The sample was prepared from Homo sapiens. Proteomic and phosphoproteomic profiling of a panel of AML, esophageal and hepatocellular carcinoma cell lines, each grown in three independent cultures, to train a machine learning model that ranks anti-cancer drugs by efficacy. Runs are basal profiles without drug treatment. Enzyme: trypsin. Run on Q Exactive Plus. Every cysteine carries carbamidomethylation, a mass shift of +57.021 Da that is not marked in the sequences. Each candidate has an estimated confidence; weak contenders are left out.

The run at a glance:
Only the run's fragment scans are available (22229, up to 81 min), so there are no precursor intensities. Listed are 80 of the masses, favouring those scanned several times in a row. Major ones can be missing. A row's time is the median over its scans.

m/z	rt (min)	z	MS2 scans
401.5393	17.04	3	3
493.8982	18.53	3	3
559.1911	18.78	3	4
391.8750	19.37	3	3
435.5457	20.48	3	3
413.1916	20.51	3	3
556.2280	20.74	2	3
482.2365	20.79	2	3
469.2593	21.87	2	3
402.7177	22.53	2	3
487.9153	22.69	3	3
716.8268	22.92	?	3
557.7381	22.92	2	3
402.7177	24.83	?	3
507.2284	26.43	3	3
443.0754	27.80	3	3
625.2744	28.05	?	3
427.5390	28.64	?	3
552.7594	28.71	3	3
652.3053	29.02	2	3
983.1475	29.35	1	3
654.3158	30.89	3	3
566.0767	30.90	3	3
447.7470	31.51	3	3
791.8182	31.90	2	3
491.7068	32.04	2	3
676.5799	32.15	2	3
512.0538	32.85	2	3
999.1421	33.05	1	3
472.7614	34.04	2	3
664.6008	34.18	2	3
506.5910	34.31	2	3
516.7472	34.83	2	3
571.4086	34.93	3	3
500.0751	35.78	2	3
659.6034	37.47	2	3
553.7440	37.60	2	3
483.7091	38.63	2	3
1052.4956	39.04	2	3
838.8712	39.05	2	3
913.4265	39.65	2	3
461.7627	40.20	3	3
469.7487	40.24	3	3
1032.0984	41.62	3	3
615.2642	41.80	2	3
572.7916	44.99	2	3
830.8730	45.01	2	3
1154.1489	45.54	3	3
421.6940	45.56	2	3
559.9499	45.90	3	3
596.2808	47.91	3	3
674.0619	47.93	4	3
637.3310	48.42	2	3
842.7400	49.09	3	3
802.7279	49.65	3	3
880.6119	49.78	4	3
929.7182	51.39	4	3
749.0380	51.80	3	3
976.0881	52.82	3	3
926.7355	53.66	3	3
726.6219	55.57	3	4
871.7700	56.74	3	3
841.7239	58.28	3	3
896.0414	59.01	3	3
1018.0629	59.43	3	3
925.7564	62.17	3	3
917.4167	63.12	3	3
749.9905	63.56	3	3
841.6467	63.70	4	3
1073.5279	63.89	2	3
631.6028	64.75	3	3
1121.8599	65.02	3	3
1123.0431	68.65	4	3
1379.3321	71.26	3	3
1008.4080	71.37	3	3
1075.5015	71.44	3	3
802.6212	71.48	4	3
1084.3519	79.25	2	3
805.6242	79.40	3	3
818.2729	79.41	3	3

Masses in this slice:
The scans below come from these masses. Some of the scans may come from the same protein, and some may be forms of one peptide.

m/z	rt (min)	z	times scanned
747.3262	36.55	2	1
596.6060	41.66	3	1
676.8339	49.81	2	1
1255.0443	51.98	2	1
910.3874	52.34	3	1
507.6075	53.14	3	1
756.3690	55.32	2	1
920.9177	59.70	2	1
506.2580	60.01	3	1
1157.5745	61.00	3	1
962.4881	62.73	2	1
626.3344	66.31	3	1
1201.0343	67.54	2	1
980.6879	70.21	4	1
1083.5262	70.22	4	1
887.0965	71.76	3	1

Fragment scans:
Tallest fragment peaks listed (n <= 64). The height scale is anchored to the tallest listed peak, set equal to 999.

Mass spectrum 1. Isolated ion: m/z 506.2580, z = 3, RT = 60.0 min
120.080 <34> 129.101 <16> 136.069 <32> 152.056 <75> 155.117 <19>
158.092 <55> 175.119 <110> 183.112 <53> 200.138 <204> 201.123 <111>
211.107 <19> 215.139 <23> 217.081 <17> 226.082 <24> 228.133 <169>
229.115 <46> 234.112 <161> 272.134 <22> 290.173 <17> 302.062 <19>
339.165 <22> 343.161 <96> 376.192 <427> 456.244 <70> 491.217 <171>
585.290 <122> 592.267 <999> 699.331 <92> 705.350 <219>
Top hit: NLDLENLITDSNR - near certain
From: Coatomer subunit gamma-2 (COPG2, Q9UBF2)
Peak assignments: y1 (175.119); y3 (376.192); y4 (491.217); y5 (592.267); y6 (705.350); b2 (228.133); b3 (343.161); b4 (456.244); b5 (585.290); b6 (699.331); y1-17 (158.092); y2-17 (272.134); b2-17 (211.107); a2 (200.138); int IT (215.139); int TD (217.081)

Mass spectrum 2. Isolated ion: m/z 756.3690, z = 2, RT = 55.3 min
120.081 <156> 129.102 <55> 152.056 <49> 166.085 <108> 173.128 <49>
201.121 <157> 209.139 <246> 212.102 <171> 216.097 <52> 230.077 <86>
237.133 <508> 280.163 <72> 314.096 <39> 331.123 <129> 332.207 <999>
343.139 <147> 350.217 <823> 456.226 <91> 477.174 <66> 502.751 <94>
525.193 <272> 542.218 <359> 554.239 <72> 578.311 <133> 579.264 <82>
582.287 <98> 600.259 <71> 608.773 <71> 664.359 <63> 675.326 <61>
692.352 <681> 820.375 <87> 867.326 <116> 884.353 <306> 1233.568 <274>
Top hit: HVIPMNPNTNDLF - near certain
From: Plastin-2 (LCP1, P13796)
Peak assignments: y1 (166.085); y7 (820.375); b2 (237.133); b3 (350.217); b5 (578.311); b6 (692.352); b9^2+ (502.751); b11 (1233.568); b3-18 (332.207); b6-17 (675.326); b11-17^2+ (608.773); a2 (209.139); a6 (664.359); int NP (212.102); int NT (216.097); int ND (230.077); int TND (331.123); int IPMN (456.226); int PNTND (542.218); int PMNPN (554.239); immonium F (120.081)

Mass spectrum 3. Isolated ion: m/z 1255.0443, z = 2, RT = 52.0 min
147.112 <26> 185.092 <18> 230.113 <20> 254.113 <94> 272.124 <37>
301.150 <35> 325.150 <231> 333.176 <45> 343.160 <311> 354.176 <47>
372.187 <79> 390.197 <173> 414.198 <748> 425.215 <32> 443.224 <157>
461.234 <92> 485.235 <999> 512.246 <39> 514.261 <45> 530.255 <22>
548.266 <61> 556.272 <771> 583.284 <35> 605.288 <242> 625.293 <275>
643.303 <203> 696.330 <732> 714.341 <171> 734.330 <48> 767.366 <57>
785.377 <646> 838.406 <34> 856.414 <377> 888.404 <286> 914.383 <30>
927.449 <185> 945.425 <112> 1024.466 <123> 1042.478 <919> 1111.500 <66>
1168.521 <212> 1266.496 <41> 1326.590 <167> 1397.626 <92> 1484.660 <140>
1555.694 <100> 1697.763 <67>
Top hit: (ac)-AASAAAASAAAASAASGS(ph)PGPGEGSAGGEK - near certain
From: Transcription intermediary factor 1-beta (TRIM28, Q13263)
Peak assignments: y1 (147.112); y3 (333.176); y4 (390.197); y5 (461.234); y6 (548.266); y7 (605.288); y8 (734.330); y10 (888.404); y11 (945.425); y12 (1042.478); y14 (1266.496); b2 (185.092); b3 (272.124); b4 (343.160); b5 (414.198); b6 (485.235); b7 (556.272); b8 (643.303); b9 (714.341); b10 (785.377); b11 (856.414); b12 (927.449); y4-18 (372.187); y5-18 (443.224); y6-18 (530.255); y12-18 (1024.466); y13-98 (1111.500); y14-98 (1168.521); y16-98 (1326.590); y17-98 (1397.626); y18-98 (1484.660); y19-98 (1555.694); y21-98 (1697.763); b3-18 (254.113); b4-18 (325.150); b8-18 (625.293); b9-18 (696.330); b10-18 (767.366); b11-18 (838.406); int ASA (230.113); int ASAA (301.150)

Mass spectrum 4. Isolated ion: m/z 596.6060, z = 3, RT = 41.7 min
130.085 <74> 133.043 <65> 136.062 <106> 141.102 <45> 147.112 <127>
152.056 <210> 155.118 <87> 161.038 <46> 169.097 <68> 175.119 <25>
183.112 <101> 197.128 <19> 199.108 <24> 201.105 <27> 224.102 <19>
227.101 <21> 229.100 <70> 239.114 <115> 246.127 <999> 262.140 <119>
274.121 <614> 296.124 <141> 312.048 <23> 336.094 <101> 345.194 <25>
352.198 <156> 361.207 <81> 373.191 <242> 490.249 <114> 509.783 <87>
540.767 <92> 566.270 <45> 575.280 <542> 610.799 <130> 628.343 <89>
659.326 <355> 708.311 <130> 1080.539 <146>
Top hit: CLVPAS(ph)PEQHVEVDK - near certain
From: Rho GTPase-activating protein 4 (ARHGAP4, P98171)
Peak assignments: y1 (147.112); y2 (262.140); y3 (361.207); y4 (490.249); y9 (1080.539); y9^2+ (540.767); y12^2+ (708.311); b2 (274.121); b3 (373.191); y1-17 (130.085); y10-98^2+ (575.280); y11-98^2+ (610.799); y12-98^2+ (659.326); a1 (133.043); a2 (246.127); a3 (345.194); int PA-28 (141.102); int PA (169.097); int VP (197.128); int PE-28 (199.108); int PE (227.101); int PAS(ph) (336.094)

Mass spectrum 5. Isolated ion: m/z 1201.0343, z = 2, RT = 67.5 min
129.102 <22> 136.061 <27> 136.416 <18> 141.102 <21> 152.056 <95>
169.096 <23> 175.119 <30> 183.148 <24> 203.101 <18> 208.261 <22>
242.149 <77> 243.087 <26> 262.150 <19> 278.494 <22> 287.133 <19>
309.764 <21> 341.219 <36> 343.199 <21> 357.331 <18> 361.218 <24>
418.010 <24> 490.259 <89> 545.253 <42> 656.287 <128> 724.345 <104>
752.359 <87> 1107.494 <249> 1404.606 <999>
Top hit: LQTTDNLLPMS(ph)PEEFDEVSR - very likely
From: Signal transducer and activator of transcription 1-alpha/beta (STAT1, P42224)
Peak assignments: y1 (175.119); y2 (262.150); y3 (361.218); y4 (490.259); y6 (752.359); y9 (1107.494); b2 (242.149); b3 (343.199); y12-98 (1404.606); b6-17 (656.287); int TT (203.101); int NLL (341.219)

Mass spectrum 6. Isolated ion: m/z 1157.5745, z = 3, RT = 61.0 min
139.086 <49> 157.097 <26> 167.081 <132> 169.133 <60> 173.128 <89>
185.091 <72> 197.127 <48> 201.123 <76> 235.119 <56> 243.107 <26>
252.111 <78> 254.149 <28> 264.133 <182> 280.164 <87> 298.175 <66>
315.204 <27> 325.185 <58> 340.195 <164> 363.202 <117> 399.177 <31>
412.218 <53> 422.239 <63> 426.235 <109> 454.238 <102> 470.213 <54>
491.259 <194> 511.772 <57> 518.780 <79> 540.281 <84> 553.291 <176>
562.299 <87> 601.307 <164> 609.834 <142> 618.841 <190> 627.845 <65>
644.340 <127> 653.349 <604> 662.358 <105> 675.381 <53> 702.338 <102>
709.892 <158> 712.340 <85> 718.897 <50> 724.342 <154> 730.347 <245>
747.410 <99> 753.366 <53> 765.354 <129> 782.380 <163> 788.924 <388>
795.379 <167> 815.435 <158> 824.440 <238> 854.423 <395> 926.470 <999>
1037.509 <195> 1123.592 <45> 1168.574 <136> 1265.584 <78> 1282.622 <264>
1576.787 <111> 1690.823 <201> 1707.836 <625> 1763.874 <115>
Top hit: S(ph)PPVQPHTPVTISLGTAPSLQNNQPVEFNHAI - very likely or SPPVQPHT(ph)PVTISLGTAPSLQNNQPVEFNHAI - long shot
The peaks do not settle the modification site.
From: Paired amphipathic helix protein Sin3a (SIN3A, Q96ST3)
Peak assignments (top candidate): y3 (340.195); y4 (454.238); y5 (601.307); y6 (730.347); y8 (926.470); y10 (1168.574); y11 (1282.622); y15 (1707.836); y15^2+ (854.423); b17 (1763.874); y6-18 (712.340); y9-17 (1037.509); y11-17 (1265.584); y13-18^2+ (753.366); y15-17 (1690.823); b2-98 (167.081); b3-98 (264.133); b4-98 (363.202); b5-98 (491.259); b10-98^2+ (511.772); b11-98 (1123.592); b11-98^2+ (562.299); b12-98^2+ (618.841); b13-98^2+ (662.358); b13-18^2+ (702.338); b14-98^2+ (718.897); b15-98^2+ (747.410); int PS-28 (157.097); int PV-28 (169.133); int VT-28 (173.128); int PS (185.091); int PV (197.127); int VT (201.123); int PH (235.119); int QN (243.107); int TPV-18 (280.164); int TPV (298.175); int PVQ (325.185); int FNH (399.177); int PPVQ (422.239); int PSLQ (426.235); int FNHA (470.213); int PVEFNH (724.342)

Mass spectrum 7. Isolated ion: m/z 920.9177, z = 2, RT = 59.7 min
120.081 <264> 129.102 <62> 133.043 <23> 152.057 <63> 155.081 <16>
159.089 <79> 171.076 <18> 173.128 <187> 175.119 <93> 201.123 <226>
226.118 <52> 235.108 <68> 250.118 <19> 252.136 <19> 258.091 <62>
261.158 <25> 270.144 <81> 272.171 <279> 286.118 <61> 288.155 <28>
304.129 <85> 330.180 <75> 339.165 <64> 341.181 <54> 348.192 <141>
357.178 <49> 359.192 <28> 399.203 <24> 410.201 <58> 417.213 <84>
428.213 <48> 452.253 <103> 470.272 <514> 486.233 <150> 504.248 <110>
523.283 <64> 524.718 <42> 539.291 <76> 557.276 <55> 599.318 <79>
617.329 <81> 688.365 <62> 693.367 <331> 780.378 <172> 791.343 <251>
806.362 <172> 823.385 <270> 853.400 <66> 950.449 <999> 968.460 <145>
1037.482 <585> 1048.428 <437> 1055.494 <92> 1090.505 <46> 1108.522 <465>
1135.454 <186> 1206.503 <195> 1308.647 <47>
Top hit: SLFSSLASPCPGS(ph)PTPR - near certain
From: Serine/threonine-protein kinase haspin (HASPIN, Q8TF76)
Peak assignments: y1 (175.119); y2 (272.171); y4 (470.272); y7 (791.343); y9 (1048.428); y9^2+ (524.718); y10 (1135.454); y11 (1206.503); b2 (201.123); b3 (348.192); y5-98 (539.291); y7-98 (693.367); y8-98 (853.400); y9-98 (950.449); y10-98 (1037.482); y11-98 (1108.522); y13-98 (1308.647); b3-18 (330.180); b4-18 (417.213); b5-18 (504.248); b6-18 (617.329); b7-18 (688.365); a2 (173.128); int PG (155.081); int FS (235.108); int PC (258.091); int LF (261.158); int SSL-18 (270.144); int SSL (288.155); int SSLA (359.192); immonium F (120.081); immonium C(cam) (133.043)

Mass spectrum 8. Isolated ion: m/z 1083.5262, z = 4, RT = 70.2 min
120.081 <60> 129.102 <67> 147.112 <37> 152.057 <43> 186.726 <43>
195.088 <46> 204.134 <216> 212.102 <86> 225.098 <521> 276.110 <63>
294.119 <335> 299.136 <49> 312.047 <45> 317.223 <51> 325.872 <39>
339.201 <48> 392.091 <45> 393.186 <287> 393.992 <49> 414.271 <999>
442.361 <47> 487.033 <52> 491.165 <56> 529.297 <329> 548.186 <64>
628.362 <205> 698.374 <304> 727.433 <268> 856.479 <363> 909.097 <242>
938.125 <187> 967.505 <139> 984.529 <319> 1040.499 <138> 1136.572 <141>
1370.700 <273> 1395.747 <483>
Top hit: SHS(ph)VGGPLQNIDFTQRPFHGIS(ph)TVSLPNSLQEVVDPLGK - long shot or SHS(ph)VGGPLQNIDFTQRPFHGISTVS(ph)LPNSLQEVVDPLGK - long shot or SHS(ph)VGGPLQNIDFTQRPFHGIST(ph)VSLPNSLQEVVDPLGK - long shot or SHS(ph)VGGPLQNIDFT(ph)QRPFHGISTVSLPNSLQEVVDPLGK - long shot
The peaks do not settle the modification site.
From: DENN domain-containing protein 4C (DENND4C, Q5VZ89)
Peak assignments (top candidate): y1 (147.112); y2 (204.134); y3 (317.223); y4 (414.271); y5 (529.297); y6 (628.362); y7 (727.433); y8 (856.479); y9 (984.529); y13 (1395.747); y13^2+ (698.374); b2 (225.098); b3 (392.091); b4 (491.165); b5 (548.186); y1-18 (129.102); y9-17 (967.505); b3-98 (294.119); b4-98 (393.186); int HG (195.088); int PN (212.102); int PNS (299.136); int PLQ (339.201); immonium F (120.081)

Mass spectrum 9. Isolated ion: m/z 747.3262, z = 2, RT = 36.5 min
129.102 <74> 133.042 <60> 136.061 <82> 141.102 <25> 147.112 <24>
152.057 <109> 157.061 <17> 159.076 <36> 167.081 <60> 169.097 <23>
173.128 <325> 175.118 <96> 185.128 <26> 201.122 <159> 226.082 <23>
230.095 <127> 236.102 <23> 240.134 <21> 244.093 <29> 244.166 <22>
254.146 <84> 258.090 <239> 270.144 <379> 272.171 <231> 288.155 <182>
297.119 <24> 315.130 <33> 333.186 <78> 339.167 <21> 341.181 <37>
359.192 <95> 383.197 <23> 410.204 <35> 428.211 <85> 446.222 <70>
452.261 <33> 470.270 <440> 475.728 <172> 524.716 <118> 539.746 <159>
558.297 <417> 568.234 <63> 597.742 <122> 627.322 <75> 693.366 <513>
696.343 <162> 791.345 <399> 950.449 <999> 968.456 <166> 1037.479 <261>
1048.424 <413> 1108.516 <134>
Against scan 7, this peptide measures about 347.18 Da lighter. Shared peaks include scan 7's y1, y2, y4, y7, y9 and y9^2+.
Top hit: SSLASPCPGS(ph)PTPR - near certain
From: Serine/threonine-protein kinase haspin (HASPIN, Q8TF76)
Peak assignments: y1 (175.118); y2 (272.171); y4 (470.270); y7 (791.345); y9 (1048.424); y9^2+ (524.716); y10^2+ (568.234); b3 (288.155); b4 (359.192); b5 (446.222); y4-18 (452.261); y7-98 (693.366); y9-98 (950.449); y9-98^2+ (475.728); y10-98 (1037.479); y11-98 (1108.516); b2-18 (157.061); b3-18 (270.144); b4-18 (341.181); b5-18 (428.211); int AS (159.076); int SL-28 (173.128); int LA (185.128); int SL (201.122); int PC-28 (230.095); int PC (258.090); immonium C(cam) (133.042)

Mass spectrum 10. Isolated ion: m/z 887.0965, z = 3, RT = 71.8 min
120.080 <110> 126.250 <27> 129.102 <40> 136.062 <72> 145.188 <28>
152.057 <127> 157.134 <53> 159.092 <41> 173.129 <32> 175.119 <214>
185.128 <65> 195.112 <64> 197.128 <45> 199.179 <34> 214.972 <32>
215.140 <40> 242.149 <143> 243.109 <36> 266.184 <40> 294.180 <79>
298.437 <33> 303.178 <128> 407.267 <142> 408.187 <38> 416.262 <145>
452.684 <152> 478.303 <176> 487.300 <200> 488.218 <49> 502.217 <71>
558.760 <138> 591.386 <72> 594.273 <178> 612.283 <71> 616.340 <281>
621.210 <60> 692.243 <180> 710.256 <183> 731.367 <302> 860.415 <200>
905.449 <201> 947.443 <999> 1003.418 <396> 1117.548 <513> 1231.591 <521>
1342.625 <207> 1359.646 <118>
Top hit: S(ph)PSWTAPPVIALQNGLSEDEALQR - likely or SPS(ph)WTAPPVIALQNGLSEDEALQR - long shot
The peaks do not settle the modification site.
From: AN1-type zinc finger protein 2B (ZFAND2B, Q8WV99)
Peak assignments (top candidate): y1 (175.119); y2 (303.178); y3 (416.262); y4 (487.300); y5 (616.340); y6 (731.367); y7 (860.415); y8 (947.443); y10 (1117.548); y11 (1231.591); y12 (1359.646); b6 (710.256); y12-17 (1342.625); b5-18 (621.210); b6-98 (612.283); b6-18 (692.243); b9-98 (905.449); int IA-28 (157.134); int IA (185.128); int PP (195.112); int PV (197.128); int LQ (242.149); int QN (243.109); int PPV (294.180); int PPVI (407.267); int PPVIA (478.303); int PPVIAL (591.386); immonium W (159.092)

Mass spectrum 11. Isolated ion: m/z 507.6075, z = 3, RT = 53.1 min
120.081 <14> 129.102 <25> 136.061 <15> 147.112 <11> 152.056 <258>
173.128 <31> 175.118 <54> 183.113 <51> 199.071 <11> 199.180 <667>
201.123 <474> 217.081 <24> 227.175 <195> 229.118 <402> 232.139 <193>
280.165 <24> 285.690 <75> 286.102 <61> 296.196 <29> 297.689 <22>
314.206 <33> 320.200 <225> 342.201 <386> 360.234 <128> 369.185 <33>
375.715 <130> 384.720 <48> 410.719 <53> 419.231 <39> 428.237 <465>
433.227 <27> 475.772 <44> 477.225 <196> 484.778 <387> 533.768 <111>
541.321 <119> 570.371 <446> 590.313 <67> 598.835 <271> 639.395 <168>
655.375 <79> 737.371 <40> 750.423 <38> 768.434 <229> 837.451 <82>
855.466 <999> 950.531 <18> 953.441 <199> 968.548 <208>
Top hit: ILDLISES(ph)PIKGR - near certain
From: Heterogeneous nuclear ribonucleoprotein K (HNRNPK, P61978)
Peak assignments: y1 (175.118); y2 (232.139); y3 (360.234); y5 (570.371); y5^2+ (285.690); y6 (737.371); y6^2+ (369.185); y8 (953.441); y8^2+ (477.225); y9^2+ (533.768); y10^2+ (590.313); b2 (227.175); b3 (342.201); y6-98 (639.395); y6-98^2+ (320.200); y7-98 (768.434); y7-98^2+ (384.720); y8-98 (855.466); y8-98^2+ (428.237); y9-98 (968.548); y9-98^2+ (484.778); y10-98^2+ (541.321); y11-98^2+ (598.835); y12-98^2+ (655.375); b9-98 (950.531); a2 (199.180); a3 (314.206); int IS-28 (173.128); int IS-18 (183.113); int SE-18 (199.071); int IS (201.123); int SE (217.081); int LD (229.118)

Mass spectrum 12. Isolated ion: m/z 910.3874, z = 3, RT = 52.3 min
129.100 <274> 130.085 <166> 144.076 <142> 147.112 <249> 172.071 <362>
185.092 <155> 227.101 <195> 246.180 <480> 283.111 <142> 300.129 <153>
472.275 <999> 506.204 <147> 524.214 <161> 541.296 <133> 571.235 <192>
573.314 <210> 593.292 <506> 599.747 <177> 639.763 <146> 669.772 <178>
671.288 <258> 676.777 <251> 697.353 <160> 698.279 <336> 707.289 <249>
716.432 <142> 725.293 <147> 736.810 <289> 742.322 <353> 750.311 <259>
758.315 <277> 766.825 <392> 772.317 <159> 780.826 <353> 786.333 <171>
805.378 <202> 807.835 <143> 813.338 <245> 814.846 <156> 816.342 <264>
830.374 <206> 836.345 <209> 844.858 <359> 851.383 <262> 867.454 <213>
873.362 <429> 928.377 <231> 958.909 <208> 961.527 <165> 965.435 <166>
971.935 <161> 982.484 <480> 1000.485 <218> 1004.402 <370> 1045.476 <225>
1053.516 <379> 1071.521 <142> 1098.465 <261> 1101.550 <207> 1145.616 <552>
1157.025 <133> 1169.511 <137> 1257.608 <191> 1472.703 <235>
Top hit: unknown

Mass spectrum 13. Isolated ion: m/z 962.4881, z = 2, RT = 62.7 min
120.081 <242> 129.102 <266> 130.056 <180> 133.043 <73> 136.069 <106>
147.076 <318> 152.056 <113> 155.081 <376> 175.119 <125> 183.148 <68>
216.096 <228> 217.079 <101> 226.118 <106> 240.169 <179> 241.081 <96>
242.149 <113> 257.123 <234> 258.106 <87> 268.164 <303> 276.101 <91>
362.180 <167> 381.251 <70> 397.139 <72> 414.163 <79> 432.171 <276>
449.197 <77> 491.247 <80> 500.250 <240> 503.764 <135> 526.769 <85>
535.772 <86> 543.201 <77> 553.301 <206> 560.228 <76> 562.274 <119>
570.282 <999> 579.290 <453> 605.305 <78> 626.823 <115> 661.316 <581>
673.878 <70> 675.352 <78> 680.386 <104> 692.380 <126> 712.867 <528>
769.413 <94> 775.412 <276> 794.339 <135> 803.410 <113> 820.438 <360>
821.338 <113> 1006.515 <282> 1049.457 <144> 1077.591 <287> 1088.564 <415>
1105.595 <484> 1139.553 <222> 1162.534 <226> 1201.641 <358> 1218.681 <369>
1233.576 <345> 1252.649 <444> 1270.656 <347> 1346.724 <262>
Top hit: (carb)-RHEILQWVLQTDSQQ - likely
From: Leucine-rich repeat-containing protein 59 (LRRC59, Q96AG4), if the peptide is right
Peak assignments: y1 (147.076); b4 (579.290); b5 (692.380); b6 (820.438); b7 (1006.515); b7^2+ (503.764); b8 (1105.595); b8^2+ (553.301); b9 (1218.681); b10 (1346.724); b10^2+ (673.878); y2-18 (257.123); y2-17 (258.106); y5-18 (560.228); b3-17 (449.197); b4-17 (562.274); b5-17 (675.352); b6-17 (803.410); b8-17 (1088.564); b9-17 (1201.641); a8 (1077.591); int QTDS (432.171)

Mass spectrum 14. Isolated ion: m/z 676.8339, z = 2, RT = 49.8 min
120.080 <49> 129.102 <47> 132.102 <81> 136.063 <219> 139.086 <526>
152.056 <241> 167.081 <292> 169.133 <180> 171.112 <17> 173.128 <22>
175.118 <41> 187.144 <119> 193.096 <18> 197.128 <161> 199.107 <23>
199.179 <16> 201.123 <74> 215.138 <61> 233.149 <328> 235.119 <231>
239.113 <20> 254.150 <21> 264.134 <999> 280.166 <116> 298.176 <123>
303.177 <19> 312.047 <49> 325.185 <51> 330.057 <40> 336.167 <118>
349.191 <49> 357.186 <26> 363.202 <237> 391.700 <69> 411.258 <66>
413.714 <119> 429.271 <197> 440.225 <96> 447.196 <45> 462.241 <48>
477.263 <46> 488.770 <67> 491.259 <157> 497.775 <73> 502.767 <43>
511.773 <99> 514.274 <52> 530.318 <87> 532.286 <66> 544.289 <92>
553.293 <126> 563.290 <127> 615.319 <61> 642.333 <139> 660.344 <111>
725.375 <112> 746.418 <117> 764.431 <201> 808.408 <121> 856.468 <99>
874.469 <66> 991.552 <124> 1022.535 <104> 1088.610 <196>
Top hit: S(ph)PPVQPHTPVTI - near certain
From: Paired amphipathic helix protein Sin3a (SIN3A, Q96ST3)
Peak assignments: y1 (132.102); y2 (233.149); y4 (429.271); y5 (530.318); y7 (764.431); y9 (991.552); y10 (1088.610); y2-18 (215.138); y4-18 (411.258); y6-18^2+ (325.185); y7-18 (746.418); b2-98 (167.081); b3-98 (264.134); b4-98 (363.202); b5-98 (491.259); b7-98 (725.375); b8-98^2+ (413.714); b9-98^2+ (462.241); b10-98 (1022.535); b10-98^2+ (511.773); int PV-28 (169.133); int TP-28 (171.112); int VT-28 (173.128); int PV (197.128); int TP (199.107); int VT (201.123); int PH (235.119); int HT (239.113); int TPV-18 (280.166); int TPV (298.176); int PHT (336.167); int PHTPV (532.286); int PVQPHT (660.344)

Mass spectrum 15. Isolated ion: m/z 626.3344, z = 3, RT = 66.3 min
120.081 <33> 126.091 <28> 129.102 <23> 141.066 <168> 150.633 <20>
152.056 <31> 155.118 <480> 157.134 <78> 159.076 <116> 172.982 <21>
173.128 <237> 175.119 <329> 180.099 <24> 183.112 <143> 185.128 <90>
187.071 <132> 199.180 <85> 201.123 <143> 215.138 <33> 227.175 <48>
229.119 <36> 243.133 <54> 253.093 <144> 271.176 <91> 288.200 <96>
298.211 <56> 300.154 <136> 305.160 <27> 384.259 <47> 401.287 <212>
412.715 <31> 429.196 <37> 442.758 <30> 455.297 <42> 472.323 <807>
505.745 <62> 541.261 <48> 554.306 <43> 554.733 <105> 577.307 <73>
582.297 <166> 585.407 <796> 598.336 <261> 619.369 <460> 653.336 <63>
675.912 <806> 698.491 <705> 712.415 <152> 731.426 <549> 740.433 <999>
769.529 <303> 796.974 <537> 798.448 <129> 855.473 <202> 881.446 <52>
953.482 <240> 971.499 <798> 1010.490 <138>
Top hit: ADIELS(ph)RNEALIALLR - near certain
From: Plastin-2 (LCP1, P13796)
Peak assignments: y1 (175.119); y2 (288.200); y3 (401.287); y4 (472.323); y5 (585.407); y6 (698.491); y7 (769.529); b2 (187.071); b3 (300.154); b4 (429.196); b9^2+ (554.733); y2-17 (271.176); y3-17 (384.259); y4-17 (455.297); y11-98^2+ (619.369); y12-98^2+ (675.912); y13-98^2+ (740.433); y14-98^2+ (796.974); b8-98 (881.446); b9-98 (1010.490); b9-98^2+ (505.745); b10-98^2+ (541.261); a2 (159.076); int AL-28 (157.134); int AL (185.128); int LI-28 (199.180); int DI-28 (201.123); int IE-28 (215.138); int LI (227.175); int DI (229.119); int IE (243.133); int ALI (298.211)

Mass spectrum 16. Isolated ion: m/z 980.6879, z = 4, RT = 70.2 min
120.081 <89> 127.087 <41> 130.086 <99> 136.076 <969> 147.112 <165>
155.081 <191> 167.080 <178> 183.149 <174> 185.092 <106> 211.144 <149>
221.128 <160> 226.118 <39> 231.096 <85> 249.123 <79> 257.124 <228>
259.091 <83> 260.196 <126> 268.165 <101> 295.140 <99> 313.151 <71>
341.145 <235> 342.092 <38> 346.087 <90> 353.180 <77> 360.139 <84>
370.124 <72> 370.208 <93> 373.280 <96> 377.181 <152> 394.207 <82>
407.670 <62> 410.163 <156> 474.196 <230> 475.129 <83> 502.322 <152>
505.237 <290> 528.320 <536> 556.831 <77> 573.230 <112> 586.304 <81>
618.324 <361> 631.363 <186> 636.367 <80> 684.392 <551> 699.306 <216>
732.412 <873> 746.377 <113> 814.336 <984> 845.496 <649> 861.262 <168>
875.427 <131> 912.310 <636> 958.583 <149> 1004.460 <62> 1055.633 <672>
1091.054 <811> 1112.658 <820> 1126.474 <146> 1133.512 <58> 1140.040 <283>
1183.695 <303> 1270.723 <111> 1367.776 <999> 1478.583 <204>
Top hit: TFQQIQEEEDDDYPGSYS(ph)PQDPSAGPLLTEELIK - likely or TFQQIQEEEDDDYPGS(ph)YSPQDPSAGPLLTEELIK - long shot
The peaks do not settle the modification site.
From: Regulation of nuclear pre-mRNA domain-containing protein 1B (RPRD1B, Q9NQG5)
Peak assignments (top candidate): y1 (147.112); y2 (260.196); y3 (373.280); y4 (502.322); y5 (631.363); y6 (732.412); y7 (845.496); y8 (958.583); y9 (1055.633); y9^2+ (528.320); y10 (1112.658); y10^2+ (556.831); y11 (1183.695); y12 (1270.723); y13 (1367.776); y13^2+ (684.392); y21^2+ (1140.040); b2 (249.123); b3 (377.181); b4 (505.237); b5 (618.324); b6 (746.377); b7 (875.427); b8 (1004.460); b9 (1133.512); b12 (1478.583); y1-17 (130.086); y21-98^2+ (1091.054); a2 (221.128); int PG-28 (127.087); int PG (155.081); int PS-18 (167.080); int PL-28 (183.149); int PS (185.092); int PL (211.144); int PQ (226.118); int TE (231.096); int QQ (257.124); int EE (259.091); int GPL (268.165); int PSAG (313.151); int PQD (341.145); int DDD (346.087); int TEE (360.139); int QQI (370.208); int EDDD (475.129); immonium F (120.081); immonium Y (136.076)

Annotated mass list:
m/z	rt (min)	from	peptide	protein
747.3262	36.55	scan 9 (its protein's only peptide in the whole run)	SSLASPCPGS(ph)PTPR	HASPIN (rests on one peptide)
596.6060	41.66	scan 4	CLVPAS(ph)PEQHVEVDK	ARHGAP4
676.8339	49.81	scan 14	S(ph)PPVQPHTPVTI	SIN3A
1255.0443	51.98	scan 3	(ac)-AASAAAASAAAASAASGS(ph)PGPGEGSAGGEK	TRIM28
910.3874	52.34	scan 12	not assigned	-
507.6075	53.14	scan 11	ILDLISES(ph)PIKGR	HNRNPK
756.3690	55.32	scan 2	HVIPMNPNTNDLF	LCP1
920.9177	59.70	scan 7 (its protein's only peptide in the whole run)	SLFSSLASPCPGS(ph)PTPR	HASPIN (rests on one peptide)
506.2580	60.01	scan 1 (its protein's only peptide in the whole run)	NLDLENLITDSNR	COPG2 (rests on one peptide)
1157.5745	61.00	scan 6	S(ph)PPVQPHTPVTISLGTAPSLQNNQPVEFNHAI (site uncertain)	SIN3A
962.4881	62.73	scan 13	(carb)-RHEILQWVLQTDSQQ (uncertain)	LRRC59, if the peptide is right
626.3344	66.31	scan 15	ADIELS(ph)RNEALIALLR	LCP1
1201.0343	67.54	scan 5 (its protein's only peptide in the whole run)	LQTTDNLLPMS(ph)PEEFDEVSR	STAT1 (rests on one peptide)
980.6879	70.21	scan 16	TFQQIQEEEDDDYPGSYS(ph)PQDPSAGPLLTEELIK (site uncertain)	RPRD1B
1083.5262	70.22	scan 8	SHS(ph)VGGPLQNIDFTQRPFHGIS(ph)TVSLPNSLQEVVDPLGK (site uncertain)	DENND4C
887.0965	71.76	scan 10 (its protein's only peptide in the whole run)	S(ph)PSWTAPPVIALQNGLSEDEALQR (site uncertain)	ZFAND2B (rests on one peptide)

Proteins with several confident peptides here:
- Scans 2 and 15: 2 peptides of Plastin-2 (LCP1, P13796). These scans cover residues 142-154 and 238-253 of its 627 residues.
- Scans 6 and 14: 2 peptides of Paired amphipathic helix protein Sin3a (SIN3A, Q96ST3). These scans cover residues 277-308 of its 1273 residues.
- Scans 7 and 9: 2 peptides of Serine/threonine-protein kinase haspin (HASPIN, Q8TF76). These scans cover residues 167-183 of its 798 residues.